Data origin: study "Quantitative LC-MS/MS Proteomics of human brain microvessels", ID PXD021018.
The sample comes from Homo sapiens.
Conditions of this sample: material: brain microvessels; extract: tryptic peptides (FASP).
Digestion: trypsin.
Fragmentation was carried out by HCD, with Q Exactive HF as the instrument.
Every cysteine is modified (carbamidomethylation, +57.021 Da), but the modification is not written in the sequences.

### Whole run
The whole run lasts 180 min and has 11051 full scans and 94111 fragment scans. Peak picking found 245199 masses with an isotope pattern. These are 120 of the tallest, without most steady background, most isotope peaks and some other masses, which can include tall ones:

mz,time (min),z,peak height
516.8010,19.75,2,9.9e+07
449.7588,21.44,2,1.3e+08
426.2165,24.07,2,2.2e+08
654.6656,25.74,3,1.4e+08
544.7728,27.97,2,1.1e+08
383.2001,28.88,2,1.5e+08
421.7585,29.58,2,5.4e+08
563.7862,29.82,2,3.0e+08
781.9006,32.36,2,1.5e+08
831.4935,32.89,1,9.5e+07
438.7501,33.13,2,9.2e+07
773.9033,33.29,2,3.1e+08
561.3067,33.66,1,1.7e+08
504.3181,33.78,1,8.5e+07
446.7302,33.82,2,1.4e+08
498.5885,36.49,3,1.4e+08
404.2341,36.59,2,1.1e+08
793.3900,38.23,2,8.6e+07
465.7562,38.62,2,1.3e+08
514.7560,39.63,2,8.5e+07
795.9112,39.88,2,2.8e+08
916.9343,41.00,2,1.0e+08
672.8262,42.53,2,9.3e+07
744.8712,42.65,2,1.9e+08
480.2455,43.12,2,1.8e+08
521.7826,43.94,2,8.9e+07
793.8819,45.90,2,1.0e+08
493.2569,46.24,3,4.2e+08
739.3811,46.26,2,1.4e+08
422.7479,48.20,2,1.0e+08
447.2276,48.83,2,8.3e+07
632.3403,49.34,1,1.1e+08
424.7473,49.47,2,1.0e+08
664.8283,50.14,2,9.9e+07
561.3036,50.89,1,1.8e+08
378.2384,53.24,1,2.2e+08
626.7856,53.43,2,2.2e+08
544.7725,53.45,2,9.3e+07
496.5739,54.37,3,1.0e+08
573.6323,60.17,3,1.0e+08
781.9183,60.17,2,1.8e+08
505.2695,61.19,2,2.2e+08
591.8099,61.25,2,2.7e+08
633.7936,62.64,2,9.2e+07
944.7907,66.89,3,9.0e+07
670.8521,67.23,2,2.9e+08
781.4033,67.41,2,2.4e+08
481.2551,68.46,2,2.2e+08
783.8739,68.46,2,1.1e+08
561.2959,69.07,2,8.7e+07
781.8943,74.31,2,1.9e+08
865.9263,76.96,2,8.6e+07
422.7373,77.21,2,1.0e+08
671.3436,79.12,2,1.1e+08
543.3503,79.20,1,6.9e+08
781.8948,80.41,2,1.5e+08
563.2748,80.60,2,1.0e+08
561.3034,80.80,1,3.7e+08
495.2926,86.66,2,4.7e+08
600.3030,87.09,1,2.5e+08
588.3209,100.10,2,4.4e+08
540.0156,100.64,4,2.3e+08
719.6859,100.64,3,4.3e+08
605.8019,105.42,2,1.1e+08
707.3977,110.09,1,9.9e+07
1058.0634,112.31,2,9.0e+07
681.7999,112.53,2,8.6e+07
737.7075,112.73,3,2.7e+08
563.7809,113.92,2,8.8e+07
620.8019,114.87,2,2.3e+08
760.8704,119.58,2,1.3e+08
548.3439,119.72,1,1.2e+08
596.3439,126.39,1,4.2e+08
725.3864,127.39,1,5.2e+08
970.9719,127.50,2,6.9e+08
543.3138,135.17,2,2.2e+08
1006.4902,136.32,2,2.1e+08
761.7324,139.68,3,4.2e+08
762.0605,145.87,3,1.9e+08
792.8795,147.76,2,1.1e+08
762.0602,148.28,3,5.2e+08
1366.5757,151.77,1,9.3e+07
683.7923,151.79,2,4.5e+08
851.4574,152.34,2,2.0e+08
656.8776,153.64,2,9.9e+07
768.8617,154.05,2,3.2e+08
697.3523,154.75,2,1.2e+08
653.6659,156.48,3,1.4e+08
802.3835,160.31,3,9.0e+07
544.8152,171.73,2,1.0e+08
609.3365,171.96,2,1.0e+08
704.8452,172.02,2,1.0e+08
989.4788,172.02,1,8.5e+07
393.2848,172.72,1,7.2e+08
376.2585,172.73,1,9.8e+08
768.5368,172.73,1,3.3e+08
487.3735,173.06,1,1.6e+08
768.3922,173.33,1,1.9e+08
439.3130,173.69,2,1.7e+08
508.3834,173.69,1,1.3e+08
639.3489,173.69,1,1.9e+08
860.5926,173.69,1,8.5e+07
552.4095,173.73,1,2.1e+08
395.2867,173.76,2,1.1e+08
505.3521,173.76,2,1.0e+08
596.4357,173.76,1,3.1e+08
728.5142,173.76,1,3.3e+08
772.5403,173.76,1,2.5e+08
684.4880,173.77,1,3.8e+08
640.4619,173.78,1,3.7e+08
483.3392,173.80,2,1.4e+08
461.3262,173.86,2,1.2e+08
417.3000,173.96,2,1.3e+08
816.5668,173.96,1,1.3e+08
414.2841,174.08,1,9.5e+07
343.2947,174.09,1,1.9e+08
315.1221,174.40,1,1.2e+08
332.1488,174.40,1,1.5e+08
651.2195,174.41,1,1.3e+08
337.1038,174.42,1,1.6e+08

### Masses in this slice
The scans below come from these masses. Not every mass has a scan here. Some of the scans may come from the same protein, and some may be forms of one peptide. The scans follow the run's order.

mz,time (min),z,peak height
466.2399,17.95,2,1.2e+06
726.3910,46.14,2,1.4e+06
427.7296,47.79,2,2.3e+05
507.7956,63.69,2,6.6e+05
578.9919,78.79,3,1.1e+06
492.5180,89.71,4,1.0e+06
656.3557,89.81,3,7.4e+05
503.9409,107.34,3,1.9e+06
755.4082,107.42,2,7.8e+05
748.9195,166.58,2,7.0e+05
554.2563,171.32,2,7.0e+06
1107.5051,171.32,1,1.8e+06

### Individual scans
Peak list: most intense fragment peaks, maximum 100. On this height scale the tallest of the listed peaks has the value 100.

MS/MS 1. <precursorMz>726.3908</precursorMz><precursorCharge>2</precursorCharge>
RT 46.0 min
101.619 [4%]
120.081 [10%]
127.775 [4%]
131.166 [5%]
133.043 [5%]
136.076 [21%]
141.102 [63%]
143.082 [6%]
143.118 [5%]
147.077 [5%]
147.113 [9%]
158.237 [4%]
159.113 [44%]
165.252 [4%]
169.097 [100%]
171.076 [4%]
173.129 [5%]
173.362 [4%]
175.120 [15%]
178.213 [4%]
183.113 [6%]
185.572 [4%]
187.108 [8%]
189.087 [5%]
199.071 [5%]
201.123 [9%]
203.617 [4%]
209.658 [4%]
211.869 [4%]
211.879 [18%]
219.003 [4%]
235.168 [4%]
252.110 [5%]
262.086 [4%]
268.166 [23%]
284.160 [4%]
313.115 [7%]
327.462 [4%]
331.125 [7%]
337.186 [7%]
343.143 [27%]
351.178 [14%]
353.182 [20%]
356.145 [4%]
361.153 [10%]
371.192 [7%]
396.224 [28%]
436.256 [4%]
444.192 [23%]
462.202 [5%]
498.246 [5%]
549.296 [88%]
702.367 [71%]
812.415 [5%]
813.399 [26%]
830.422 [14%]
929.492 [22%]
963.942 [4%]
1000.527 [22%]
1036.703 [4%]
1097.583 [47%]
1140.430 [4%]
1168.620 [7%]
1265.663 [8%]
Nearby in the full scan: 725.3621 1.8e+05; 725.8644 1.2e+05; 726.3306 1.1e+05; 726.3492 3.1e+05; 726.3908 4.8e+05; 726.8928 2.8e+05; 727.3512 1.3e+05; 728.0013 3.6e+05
Ion assignments: 147.113 is y1+; 159.113 is a2+; 169.097 is b2-H2O+; 173.129 is internal-SL-CO; 183.113 is internal-SL-H2O; 187.108 is b2+; 201.123 is internal-SL; 268.166 is internal-VPA; 284.160 is b3+; 337.186 is b4-H2O+; 356.145 is internal-PEE; 396.224 is internal-PAVQ; 436.256 is internal-PAPAV; 549.296 is y10++; 702.367 is y6+; 812.415 is y7-H2O+; 813.399 is y7-NH3+; 830.422 is y7+; 929.492 is y8+; 1000.527 is y9+; 1097.583 is y10+; 1168.620 is y11+; 1265.663 is y12+
Likeliest peptide: SVPAPAVQPEESLK
Match probability: 99%
From: MICOS complex subunit MIC60 (IMMT, Q16891)

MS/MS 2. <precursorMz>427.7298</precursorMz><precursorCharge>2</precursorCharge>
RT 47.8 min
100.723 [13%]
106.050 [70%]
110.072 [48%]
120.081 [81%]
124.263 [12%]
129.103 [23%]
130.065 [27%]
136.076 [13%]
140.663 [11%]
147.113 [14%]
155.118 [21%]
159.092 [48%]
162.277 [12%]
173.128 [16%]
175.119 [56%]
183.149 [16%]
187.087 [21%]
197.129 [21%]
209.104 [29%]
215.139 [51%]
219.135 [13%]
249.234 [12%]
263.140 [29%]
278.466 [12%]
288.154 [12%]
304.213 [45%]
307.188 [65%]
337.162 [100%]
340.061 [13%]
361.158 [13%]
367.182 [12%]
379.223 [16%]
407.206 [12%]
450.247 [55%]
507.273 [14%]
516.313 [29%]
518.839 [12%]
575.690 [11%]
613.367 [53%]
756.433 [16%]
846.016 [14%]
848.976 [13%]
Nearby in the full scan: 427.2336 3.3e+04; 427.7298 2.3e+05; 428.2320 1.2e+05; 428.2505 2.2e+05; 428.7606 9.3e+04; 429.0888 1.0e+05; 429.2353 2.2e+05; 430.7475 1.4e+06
Ion assignments: 106.050 is y1+; 110.072 is imm H; 159.092 is imm W; 209.104 is b2+; 219.135 is y2+; 337.162 is b3+; 450.247 is b4+
Likeliest peptide: AHQLWLS
Match probability: 95%
From: MICOS complex subunit MIC60 (IMMT, Q16891)

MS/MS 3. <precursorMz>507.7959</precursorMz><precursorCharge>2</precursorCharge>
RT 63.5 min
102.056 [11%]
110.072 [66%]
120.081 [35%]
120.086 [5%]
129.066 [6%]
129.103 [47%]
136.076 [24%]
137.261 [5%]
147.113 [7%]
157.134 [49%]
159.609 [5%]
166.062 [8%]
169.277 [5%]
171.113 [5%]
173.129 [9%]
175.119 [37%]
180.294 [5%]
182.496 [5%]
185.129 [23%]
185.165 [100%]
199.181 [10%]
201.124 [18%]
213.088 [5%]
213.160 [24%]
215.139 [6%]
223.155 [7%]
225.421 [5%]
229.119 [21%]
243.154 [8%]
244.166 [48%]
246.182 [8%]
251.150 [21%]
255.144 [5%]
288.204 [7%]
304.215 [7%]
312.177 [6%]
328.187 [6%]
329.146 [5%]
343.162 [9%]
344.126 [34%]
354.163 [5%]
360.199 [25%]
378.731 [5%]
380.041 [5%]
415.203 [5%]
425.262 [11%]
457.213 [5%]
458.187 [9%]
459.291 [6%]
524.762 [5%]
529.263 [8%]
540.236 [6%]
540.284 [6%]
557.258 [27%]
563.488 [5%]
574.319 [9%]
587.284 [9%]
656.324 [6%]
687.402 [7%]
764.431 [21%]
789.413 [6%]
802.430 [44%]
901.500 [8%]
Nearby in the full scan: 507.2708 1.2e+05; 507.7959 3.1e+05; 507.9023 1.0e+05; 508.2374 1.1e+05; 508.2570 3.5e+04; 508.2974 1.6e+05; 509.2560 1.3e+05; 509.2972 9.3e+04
Ion assignments: 129.103 is y1-H2O+; 147.113 is y1+; 185.165 is a2+; 213.160 is b2+; 246.182 is y2+; 328.187 is b3+; 329.146 is internal-DNV; 343.162 is internal-LDN; 458.187 is internal-DLDN; 459.291 is y4+; 574.319 is y5+; 687.402 is y6+; 802.430 is y7+; 901.500 is y8+
Likeliest peptide: IVDLDNVVK
Match probability: 99%
From: MICOS complex subunit MIC60 (IMMT, Q16891)

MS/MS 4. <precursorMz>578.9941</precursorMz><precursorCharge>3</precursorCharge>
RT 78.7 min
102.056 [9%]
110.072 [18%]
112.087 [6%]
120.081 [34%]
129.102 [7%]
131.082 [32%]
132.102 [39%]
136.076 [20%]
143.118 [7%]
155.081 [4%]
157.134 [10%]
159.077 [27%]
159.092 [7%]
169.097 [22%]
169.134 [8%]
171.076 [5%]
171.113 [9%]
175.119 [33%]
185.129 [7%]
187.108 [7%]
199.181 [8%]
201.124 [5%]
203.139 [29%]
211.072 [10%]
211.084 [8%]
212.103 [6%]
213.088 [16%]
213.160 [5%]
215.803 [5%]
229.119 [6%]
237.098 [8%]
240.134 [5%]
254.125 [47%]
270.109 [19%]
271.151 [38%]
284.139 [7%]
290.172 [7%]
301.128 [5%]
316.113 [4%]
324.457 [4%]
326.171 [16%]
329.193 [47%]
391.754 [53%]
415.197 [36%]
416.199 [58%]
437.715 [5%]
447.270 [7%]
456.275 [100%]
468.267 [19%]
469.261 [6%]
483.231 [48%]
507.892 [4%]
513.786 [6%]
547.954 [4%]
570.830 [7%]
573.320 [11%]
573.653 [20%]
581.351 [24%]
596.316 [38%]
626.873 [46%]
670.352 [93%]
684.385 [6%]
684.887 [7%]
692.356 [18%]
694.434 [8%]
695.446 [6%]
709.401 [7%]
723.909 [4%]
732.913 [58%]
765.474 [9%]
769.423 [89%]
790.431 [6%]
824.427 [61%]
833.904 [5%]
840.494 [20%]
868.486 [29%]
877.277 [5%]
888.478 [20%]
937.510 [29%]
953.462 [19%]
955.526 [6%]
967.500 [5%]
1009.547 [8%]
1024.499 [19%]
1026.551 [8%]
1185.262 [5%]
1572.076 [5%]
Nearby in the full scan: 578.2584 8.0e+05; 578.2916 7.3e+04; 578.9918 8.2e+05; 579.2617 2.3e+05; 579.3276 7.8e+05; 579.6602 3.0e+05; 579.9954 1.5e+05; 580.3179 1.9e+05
Ion assignments: 102.056 is imm E; 112.087 is imm R-NH3; 155.081 is internal-PG; 157.134 is internal-AL-CO; 175.119 is y1+; 185.129 is internal-AL; 201.124 is internal-DL-CO; 213.088 is internal-PD; 229.119 is internal-DL; 254.125 is b2-NH3+; 271.151 is b2+; 316.113 is internal-DEA; 326.171 is internal-PDL; 329.193 is y3+; 391.754 is y7++; 447.270 is y8-H2O++; 456.275 is y8++; 468.267 is y4-NH3+; 483.231 is b4+; 513.786 is y9++; 573.320 is p-NH3+++; 573.653 is p-NH3+++ iso1; 581.351 is y5-NH3+; 596.316 is b5+; 626.873 is y11++; 684.385 is y12++; 684.887 is y12++ iso1; 694.434 is y6-NH3+; 709.401 is b6+; 723.909 is y13-H2O++; 732.913 is y13++; 765.474 is y7-NH3+; 824.427 is b7+; 953.462 is b8+; 1009.547 is y9-NH3+; 1024.499 is b9+
Likeliest peptide: NRPDLIDEALLRPGR
Match probability: 99%
From: Vesicle-fusing ATPase (NSF, P46459)

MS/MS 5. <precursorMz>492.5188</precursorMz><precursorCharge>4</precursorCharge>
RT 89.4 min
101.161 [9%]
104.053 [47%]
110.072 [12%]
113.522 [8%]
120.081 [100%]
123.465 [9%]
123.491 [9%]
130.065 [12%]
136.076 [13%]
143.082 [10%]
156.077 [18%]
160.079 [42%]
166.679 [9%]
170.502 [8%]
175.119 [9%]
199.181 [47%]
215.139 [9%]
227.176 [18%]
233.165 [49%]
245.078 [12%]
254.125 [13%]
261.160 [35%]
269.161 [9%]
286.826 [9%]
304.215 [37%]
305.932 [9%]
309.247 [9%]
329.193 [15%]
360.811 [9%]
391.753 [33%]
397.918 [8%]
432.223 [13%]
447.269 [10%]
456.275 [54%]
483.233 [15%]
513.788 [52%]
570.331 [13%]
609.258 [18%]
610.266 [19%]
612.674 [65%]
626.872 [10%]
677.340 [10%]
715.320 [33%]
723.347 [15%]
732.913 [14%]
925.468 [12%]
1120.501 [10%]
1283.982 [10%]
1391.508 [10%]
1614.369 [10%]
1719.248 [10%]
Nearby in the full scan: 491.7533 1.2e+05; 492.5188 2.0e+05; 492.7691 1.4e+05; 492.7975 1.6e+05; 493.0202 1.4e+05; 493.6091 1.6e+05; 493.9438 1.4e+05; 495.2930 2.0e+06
Relative to scan 4, the neutral mass is about 232.09 Da heavier. The peaks in common include scan 4's y1+, y3+, y7++, y8++, y9++, y11++ and y13++. Shifted by that mass: scan 4's b4+ to 715.320 (b6+ here).
Ion assignments: 104.053 is imm M; 175.119 is y1+; 329.193 is y3+; 391.753 is y7++; 447.269 is y8-H2O++; 456.275 is y8++; 483.233 is internal-NRPD; 513.788 is y9++; 570.331 is y10++; 612.674 is y16+++; 626.872 is y11++; 715.320 is b6+; 732.913 is y13++
Likeliest peptide: MTNRPDLIDEALLRPGR
Match probability: 99%
From: Vesicle-fusing ATPase (NSF, P46459)

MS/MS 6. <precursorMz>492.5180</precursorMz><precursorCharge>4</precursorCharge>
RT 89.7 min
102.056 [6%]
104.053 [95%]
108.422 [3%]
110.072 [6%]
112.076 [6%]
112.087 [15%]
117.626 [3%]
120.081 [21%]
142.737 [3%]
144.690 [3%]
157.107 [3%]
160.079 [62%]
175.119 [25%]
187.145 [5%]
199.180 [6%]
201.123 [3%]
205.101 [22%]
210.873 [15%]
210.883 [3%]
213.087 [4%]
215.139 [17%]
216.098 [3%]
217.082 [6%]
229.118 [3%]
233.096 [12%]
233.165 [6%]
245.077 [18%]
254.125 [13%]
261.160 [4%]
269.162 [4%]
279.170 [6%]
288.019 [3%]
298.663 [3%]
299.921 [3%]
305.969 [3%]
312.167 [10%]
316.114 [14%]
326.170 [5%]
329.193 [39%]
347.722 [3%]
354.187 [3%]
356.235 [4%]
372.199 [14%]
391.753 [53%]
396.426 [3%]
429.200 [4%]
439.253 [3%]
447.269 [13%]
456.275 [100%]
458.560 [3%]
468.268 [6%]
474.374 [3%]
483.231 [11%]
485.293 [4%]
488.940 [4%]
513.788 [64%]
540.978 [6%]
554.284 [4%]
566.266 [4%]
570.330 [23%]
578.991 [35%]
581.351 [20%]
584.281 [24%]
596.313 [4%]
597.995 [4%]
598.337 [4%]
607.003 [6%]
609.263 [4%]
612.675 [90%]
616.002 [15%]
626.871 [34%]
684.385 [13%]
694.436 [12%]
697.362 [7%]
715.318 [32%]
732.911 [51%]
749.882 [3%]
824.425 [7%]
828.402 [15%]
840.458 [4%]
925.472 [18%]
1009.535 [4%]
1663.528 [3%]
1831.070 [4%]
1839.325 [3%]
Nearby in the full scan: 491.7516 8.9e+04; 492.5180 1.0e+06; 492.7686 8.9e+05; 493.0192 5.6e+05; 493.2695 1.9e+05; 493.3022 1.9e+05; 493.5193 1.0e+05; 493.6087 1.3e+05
The same precursor as scan 5 and at about the same time. Shared peaks include scan 5's y3+, y7++, y8++, y9++, y10++, y11++, y13++ and y16+++.
Ion assignments: 102.056 is imm E; 104.053 is imm M; 112.087 is imm R-NH3; 157.107 is y1-H2O+; 175.119 is y1+; 201.123 is internal-DL-CO; 205.101 is a2+; 213.087 is internal-PD; 216.098 is internal-TN; 217.082 is internal-DE-CO; 229.118 is internal-DL; 233.096 is b2+; 245.077 is internal-DE; 312.167 is y3-NH3+; 316.114 is internal-DEA; 326.170 is internal-PDL; 329.193 is y3+; 347.722 is y6-NH3++; 354.187 is internal-TNR-H2O; 356.235 is y6++; 372.199 is internal-TNR; 391.753 is y7++; 429.200 is internal-IDEA; 439.253 is internal-PDLI; 447.269 is y8-H2O++; 456.275 is y8++; 468.268 is y4-NH3+; 483.231 is internal-NRPD; 485.293 is y4+; 488.940 is y13+++; 513.788 is y9++; 540.978 is y14+++; 554.284 is internal-PDLID; 570.330 is y10++; 578.991 is y15+++; 581.351 is y5-NH3+; 584.281 is b10-H2O++; 612.675 is y16+++; 626.871 is y11++; 684.385 is y12++; 694.436 is y6-NH3+; 715.318 is b6+; 732.911 is y13++; 828.402 is b7+; 1009.535 is y9-NH3+
Likeliest peptide: MTNRPDLIDEALLRPGR
Match probability: 99%
From: Vesicle-fusing ATPase (NSF, P46459)

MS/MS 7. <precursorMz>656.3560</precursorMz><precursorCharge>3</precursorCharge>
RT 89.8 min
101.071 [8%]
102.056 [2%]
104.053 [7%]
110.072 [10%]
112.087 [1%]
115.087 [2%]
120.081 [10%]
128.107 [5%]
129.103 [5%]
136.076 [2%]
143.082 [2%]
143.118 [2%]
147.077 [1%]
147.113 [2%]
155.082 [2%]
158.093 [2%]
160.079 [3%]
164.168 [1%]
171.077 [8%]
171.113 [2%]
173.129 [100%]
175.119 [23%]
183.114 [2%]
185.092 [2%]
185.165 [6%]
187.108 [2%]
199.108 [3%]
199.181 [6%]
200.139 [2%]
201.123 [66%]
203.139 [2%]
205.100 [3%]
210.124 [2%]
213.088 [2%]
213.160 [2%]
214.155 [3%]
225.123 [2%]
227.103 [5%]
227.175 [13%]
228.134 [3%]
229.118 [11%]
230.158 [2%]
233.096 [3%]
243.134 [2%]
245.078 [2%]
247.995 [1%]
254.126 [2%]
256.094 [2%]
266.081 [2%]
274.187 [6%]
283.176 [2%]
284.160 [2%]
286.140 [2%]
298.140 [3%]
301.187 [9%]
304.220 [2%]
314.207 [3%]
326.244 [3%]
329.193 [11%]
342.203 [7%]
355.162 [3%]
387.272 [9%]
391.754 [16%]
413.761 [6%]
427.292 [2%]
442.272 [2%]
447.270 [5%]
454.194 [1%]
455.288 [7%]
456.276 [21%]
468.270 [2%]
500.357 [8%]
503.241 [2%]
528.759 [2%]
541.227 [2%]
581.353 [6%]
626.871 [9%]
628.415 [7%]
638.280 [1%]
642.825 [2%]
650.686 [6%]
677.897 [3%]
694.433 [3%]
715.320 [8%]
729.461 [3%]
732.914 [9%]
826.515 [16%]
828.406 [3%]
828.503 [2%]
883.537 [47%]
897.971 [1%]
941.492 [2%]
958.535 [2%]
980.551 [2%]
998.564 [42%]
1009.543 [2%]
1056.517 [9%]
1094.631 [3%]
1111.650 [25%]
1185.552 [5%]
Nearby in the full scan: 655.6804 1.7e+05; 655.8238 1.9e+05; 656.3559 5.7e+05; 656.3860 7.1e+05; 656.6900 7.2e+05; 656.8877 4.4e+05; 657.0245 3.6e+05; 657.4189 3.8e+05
The same neutral mass as scan 5, at another charge and at about the same time. Recurring here: scan 5's b6+, y1+, y3+, y7++, y8++, y11++ and y13++.
Ion assignments: 102.056 is imm E; 104.053 is imm M; 112.087 is imm R-NH3; 158.093 is y1-NH3+; 175.119 is y1+; 205.100 is a2+; 233.096 is b2+; 329.193 is y3+; 342.203 is internal-DLI; 391.754 is y7++; 447.270 is y8-H2O++; 456.276 is y8++; 468.270 is y4-NH3+; 503.241 is b4+; 528.759 is b9++; 581.353 is y5-NH3+; 626.871 is y11++; 650.686 is p-NH3+++; 694.433 is y6-NH3+; 715.320 is b6+; 732.914 is y13++; 828.406 is b7+; 941.492 is b8+; 1009.543 is y9-NH3+; 1056.517 is b9+; 1185.552 is b10+
Likeliest peptide: MTNRPDLIDEALLRPGR
Match probability: 99%
From: Vesicle-fusing ATPase (NSF, P46459)

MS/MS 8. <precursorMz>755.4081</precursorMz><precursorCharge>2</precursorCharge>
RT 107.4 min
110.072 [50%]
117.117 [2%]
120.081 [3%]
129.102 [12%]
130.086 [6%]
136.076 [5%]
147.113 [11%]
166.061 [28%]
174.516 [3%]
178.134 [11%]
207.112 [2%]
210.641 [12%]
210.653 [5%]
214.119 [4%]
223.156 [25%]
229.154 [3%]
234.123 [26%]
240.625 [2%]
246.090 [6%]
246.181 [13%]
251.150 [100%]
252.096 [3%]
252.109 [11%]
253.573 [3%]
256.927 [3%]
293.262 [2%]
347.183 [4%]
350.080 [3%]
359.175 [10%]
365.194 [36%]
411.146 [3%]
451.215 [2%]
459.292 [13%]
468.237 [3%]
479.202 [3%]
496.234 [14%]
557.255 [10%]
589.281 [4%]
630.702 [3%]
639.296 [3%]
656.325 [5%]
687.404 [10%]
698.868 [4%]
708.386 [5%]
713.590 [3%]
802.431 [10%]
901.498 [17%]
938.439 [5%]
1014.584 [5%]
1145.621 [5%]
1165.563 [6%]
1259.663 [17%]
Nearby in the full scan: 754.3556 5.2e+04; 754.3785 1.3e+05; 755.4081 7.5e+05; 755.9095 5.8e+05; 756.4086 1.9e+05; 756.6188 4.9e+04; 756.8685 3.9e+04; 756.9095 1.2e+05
Against scan 3, the neutral mass is about 495.22 Da heavier. Recurring here: scan 3's y1+, y2+, y4+, y6+, y7+ and y8+. Shifted by that mass: scan 3's b2+ to 708.386 (b6+ here).
Ion assignments: 110.072 is imm H; 129.102 is y1-H2O+; 130.086 is y1-NH3+; 147.113 is y1+; 214.119 is internal-NV; 223.156 is a2+; 229.154 is y2-NH3+; 246.090 is internal-NM; 246.181 is y2+; 251.150 is b2+; 252.109 is internal-HN; 347.183 is b3-H2O+; 359.175 is internal-NMI; 365.194 is b3+; 459.292 is y4+; 468.237 is a4+; 479.202 is b4-NH3+; 496.234 is b4+; 687.404 is y6+; 698.868 is y12++; 708.386 is b6+; 802.431 is y7+; 901.498 is y8+; 1014.584 is y9+; 1145.621 is y10+; 1165.563 is b10+; 1259.663 is y11+
Likeliest peptide: LHNMIVDLDNVVK
Match probability: 99%
From: MICOS complex subunit MIC60 (IMMT, Q16891)

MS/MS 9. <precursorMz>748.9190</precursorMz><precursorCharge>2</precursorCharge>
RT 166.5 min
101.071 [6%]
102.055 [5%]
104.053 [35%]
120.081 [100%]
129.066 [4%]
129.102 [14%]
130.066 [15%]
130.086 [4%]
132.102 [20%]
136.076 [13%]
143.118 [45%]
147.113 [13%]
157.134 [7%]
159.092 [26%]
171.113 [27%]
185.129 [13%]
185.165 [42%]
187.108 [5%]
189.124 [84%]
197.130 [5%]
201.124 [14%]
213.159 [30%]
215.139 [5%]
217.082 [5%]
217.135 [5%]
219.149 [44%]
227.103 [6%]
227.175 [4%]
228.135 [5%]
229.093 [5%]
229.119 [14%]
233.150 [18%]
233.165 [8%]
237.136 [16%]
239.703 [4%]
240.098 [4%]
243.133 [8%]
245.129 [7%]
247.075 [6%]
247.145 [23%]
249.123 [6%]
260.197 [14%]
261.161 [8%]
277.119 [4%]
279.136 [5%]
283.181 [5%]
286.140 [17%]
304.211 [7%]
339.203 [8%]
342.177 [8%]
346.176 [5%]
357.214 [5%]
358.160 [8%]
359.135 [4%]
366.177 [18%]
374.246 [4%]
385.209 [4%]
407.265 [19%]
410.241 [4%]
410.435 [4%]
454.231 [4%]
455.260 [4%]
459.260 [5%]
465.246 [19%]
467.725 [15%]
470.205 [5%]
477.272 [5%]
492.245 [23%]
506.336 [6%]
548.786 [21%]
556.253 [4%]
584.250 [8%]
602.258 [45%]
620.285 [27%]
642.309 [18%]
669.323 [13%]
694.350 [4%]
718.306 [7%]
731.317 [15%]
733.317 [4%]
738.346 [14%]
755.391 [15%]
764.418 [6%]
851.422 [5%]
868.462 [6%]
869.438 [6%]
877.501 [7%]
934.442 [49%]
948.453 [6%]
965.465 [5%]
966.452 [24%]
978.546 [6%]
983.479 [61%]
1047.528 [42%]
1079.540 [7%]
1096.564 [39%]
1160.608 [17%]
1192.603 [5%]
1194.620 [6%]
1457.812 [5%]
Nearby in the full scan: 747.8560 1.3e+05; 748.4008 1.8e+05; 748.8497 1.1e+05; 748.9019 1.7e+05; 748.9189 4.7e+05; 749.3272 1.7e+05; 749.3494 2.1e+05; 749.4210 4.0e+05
Ion assignments: 101.071 is imm Q; 102.055 is imm E; 171.113 is y2-H2O+; 189.124 is y2+; 201.124 is a2+; 229.119 is b2+; 286.140 is b3+; 342.177 is internal-LNN; 357.214 is a4+; 385.209 is b4+; 455.260 is internal-LNNI; 642.309 is b6+; 755.391 is b7+; 851.422 is b8-H2O+; 869.438 is b8+; 965.465 is b9-H2O+; 966.452 is b9-NH3+; 983.479 is b9+; 1079.540 is b10-NH3+; 1096.564 is b10+
Likeliest peptide: IDGVEQLNNILVIG
Match probability: 99%
From: Vesicle-fusing ATPase (NSF, P46459)

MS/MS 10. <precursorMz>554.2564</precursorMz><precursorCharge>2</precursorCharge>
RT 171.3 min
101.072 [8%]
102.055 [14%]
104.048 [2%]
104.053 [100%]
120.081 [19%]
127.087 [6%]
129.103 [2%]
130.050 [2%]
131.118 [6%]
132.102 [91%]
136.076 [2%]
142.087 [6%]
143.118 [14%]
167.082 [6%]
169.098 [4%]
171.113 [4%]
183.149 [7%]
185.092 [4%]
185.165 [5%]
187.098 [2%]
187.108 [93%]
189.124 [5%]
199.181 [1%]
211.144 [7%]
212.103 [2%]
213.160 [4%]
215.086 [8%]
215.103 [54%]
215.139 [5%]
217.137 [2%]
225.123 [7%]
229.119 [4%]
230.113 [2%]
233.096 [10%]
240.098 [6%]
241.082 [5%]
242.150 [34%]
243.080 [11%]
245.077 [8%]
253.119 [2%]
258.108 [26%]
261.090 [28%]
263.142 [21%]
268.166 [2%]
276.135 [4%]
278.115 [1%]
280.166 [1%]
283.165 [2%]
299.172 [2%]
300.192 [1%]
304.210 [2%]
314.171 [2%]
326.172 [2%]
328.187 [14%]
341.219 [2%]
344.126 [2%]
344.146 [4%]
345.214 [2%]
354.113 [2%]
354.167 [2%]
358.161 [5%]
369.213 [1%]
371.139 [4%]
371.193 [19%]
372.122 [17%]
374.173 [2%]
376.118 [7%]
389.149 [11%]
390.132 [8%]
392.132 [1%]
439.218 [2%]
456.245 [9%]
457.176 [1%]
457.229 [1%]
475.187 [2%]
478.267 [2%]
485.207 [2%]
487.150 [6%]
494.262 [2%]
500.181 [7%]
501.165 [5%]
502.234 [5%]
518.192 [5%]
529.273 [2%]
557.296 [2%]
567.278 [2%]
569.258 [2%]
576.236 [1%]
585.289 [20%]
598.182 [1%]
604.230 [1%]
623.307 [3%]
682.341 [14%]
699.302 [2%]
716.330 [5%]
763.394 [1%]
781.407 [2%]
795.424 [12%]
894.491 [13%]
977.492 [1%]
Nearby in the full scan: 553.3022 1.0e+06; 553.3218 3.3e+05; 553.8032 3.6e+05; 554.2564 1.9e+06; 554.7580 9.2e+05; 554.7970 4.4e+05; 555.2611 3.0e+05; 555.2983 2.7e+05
Ion assignments: 101.072 is imm Q; 102.055 is imm E; 104.053 is imm M; 132.102 is y1+; 185.165 is internal-VL-CO; 187.108 is a2+; 213.160 is internal-VL; 215.103 is b2+; 230.113 is internal-QE-CO; 233.096 is internal-EM-CO; 240.098 is internal-QE-H2O; 242.150 is internal-LQ; 243.080 is internal-EM-H2O; 258.108 is internal-QE; 261.090 is internal-EM; 263.142 is y2+; 300.192 is a3+; 328.187 is b3+; 341.219 is internal-VLQ; 371.139 is internal-QEM-H2O; 371.193 is internal-LQE; 372.122 is internal-EME-H2O; 374.173 is y3-H2O+; 389.149 is internal-QEM; 390.132 is internal-EME; 392.132 is internal-MEM; 439.218 is b4-NH3+; 456.245 is b4+; 502.234 is internal-LQEM; 518.192 is internal-QEME; 557.296 is a5+; 567.278 is b5-H2O+; 585.289 is b5+; 699.302 is b6-NH3+; 716.330 is b6+
Likeliest peptide: DVLQEMEML
Match probability: 99%
From: Vesicle-fusing ATPase (NSF, P46459)

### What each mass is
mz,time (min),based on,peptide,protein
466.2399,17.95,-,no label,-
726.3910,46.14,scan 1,SVPAPAVQPEESLK,IMMT
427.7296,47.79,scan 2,AHQLWLS,IMMT
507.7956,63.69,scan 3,IVDLDNVVK,IMMT
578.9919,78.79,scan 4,NRPDLIDEALLRPGR,NSF
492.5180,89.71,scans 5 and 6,MTNRPDLIDEALLRPGR,NSF
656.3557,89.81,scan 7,MTNRPDLIDEALLRPGR,NSF
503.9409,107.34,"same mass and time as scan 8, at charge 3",LHNMIVDLDNVVK,IMMT
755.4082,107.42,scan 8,LHNMIVDLDNVVK,IMMT
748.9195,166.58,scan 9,IDGVEQLNNILVIG,NSF
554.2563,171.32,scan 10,DVLQEMEML,NSF
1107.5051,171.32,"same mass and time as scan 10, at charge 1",DVLQEMEML,NSF

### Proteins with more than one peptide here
- Scans 1, 2, 3 and 8: 4 peptides of MICOS complex subunit MIC60 (IMMT, Q16891). These scans cover residues 157-170, 331-343 and 566-572 of its 758 residues.
- Scans 4, 5, 6, 7, 9 and 10: 4 peptides of Vesicle-fusing ATPase (NSF, P46459). These scans cover residues 358-388 and 650-658 of its 744 residues.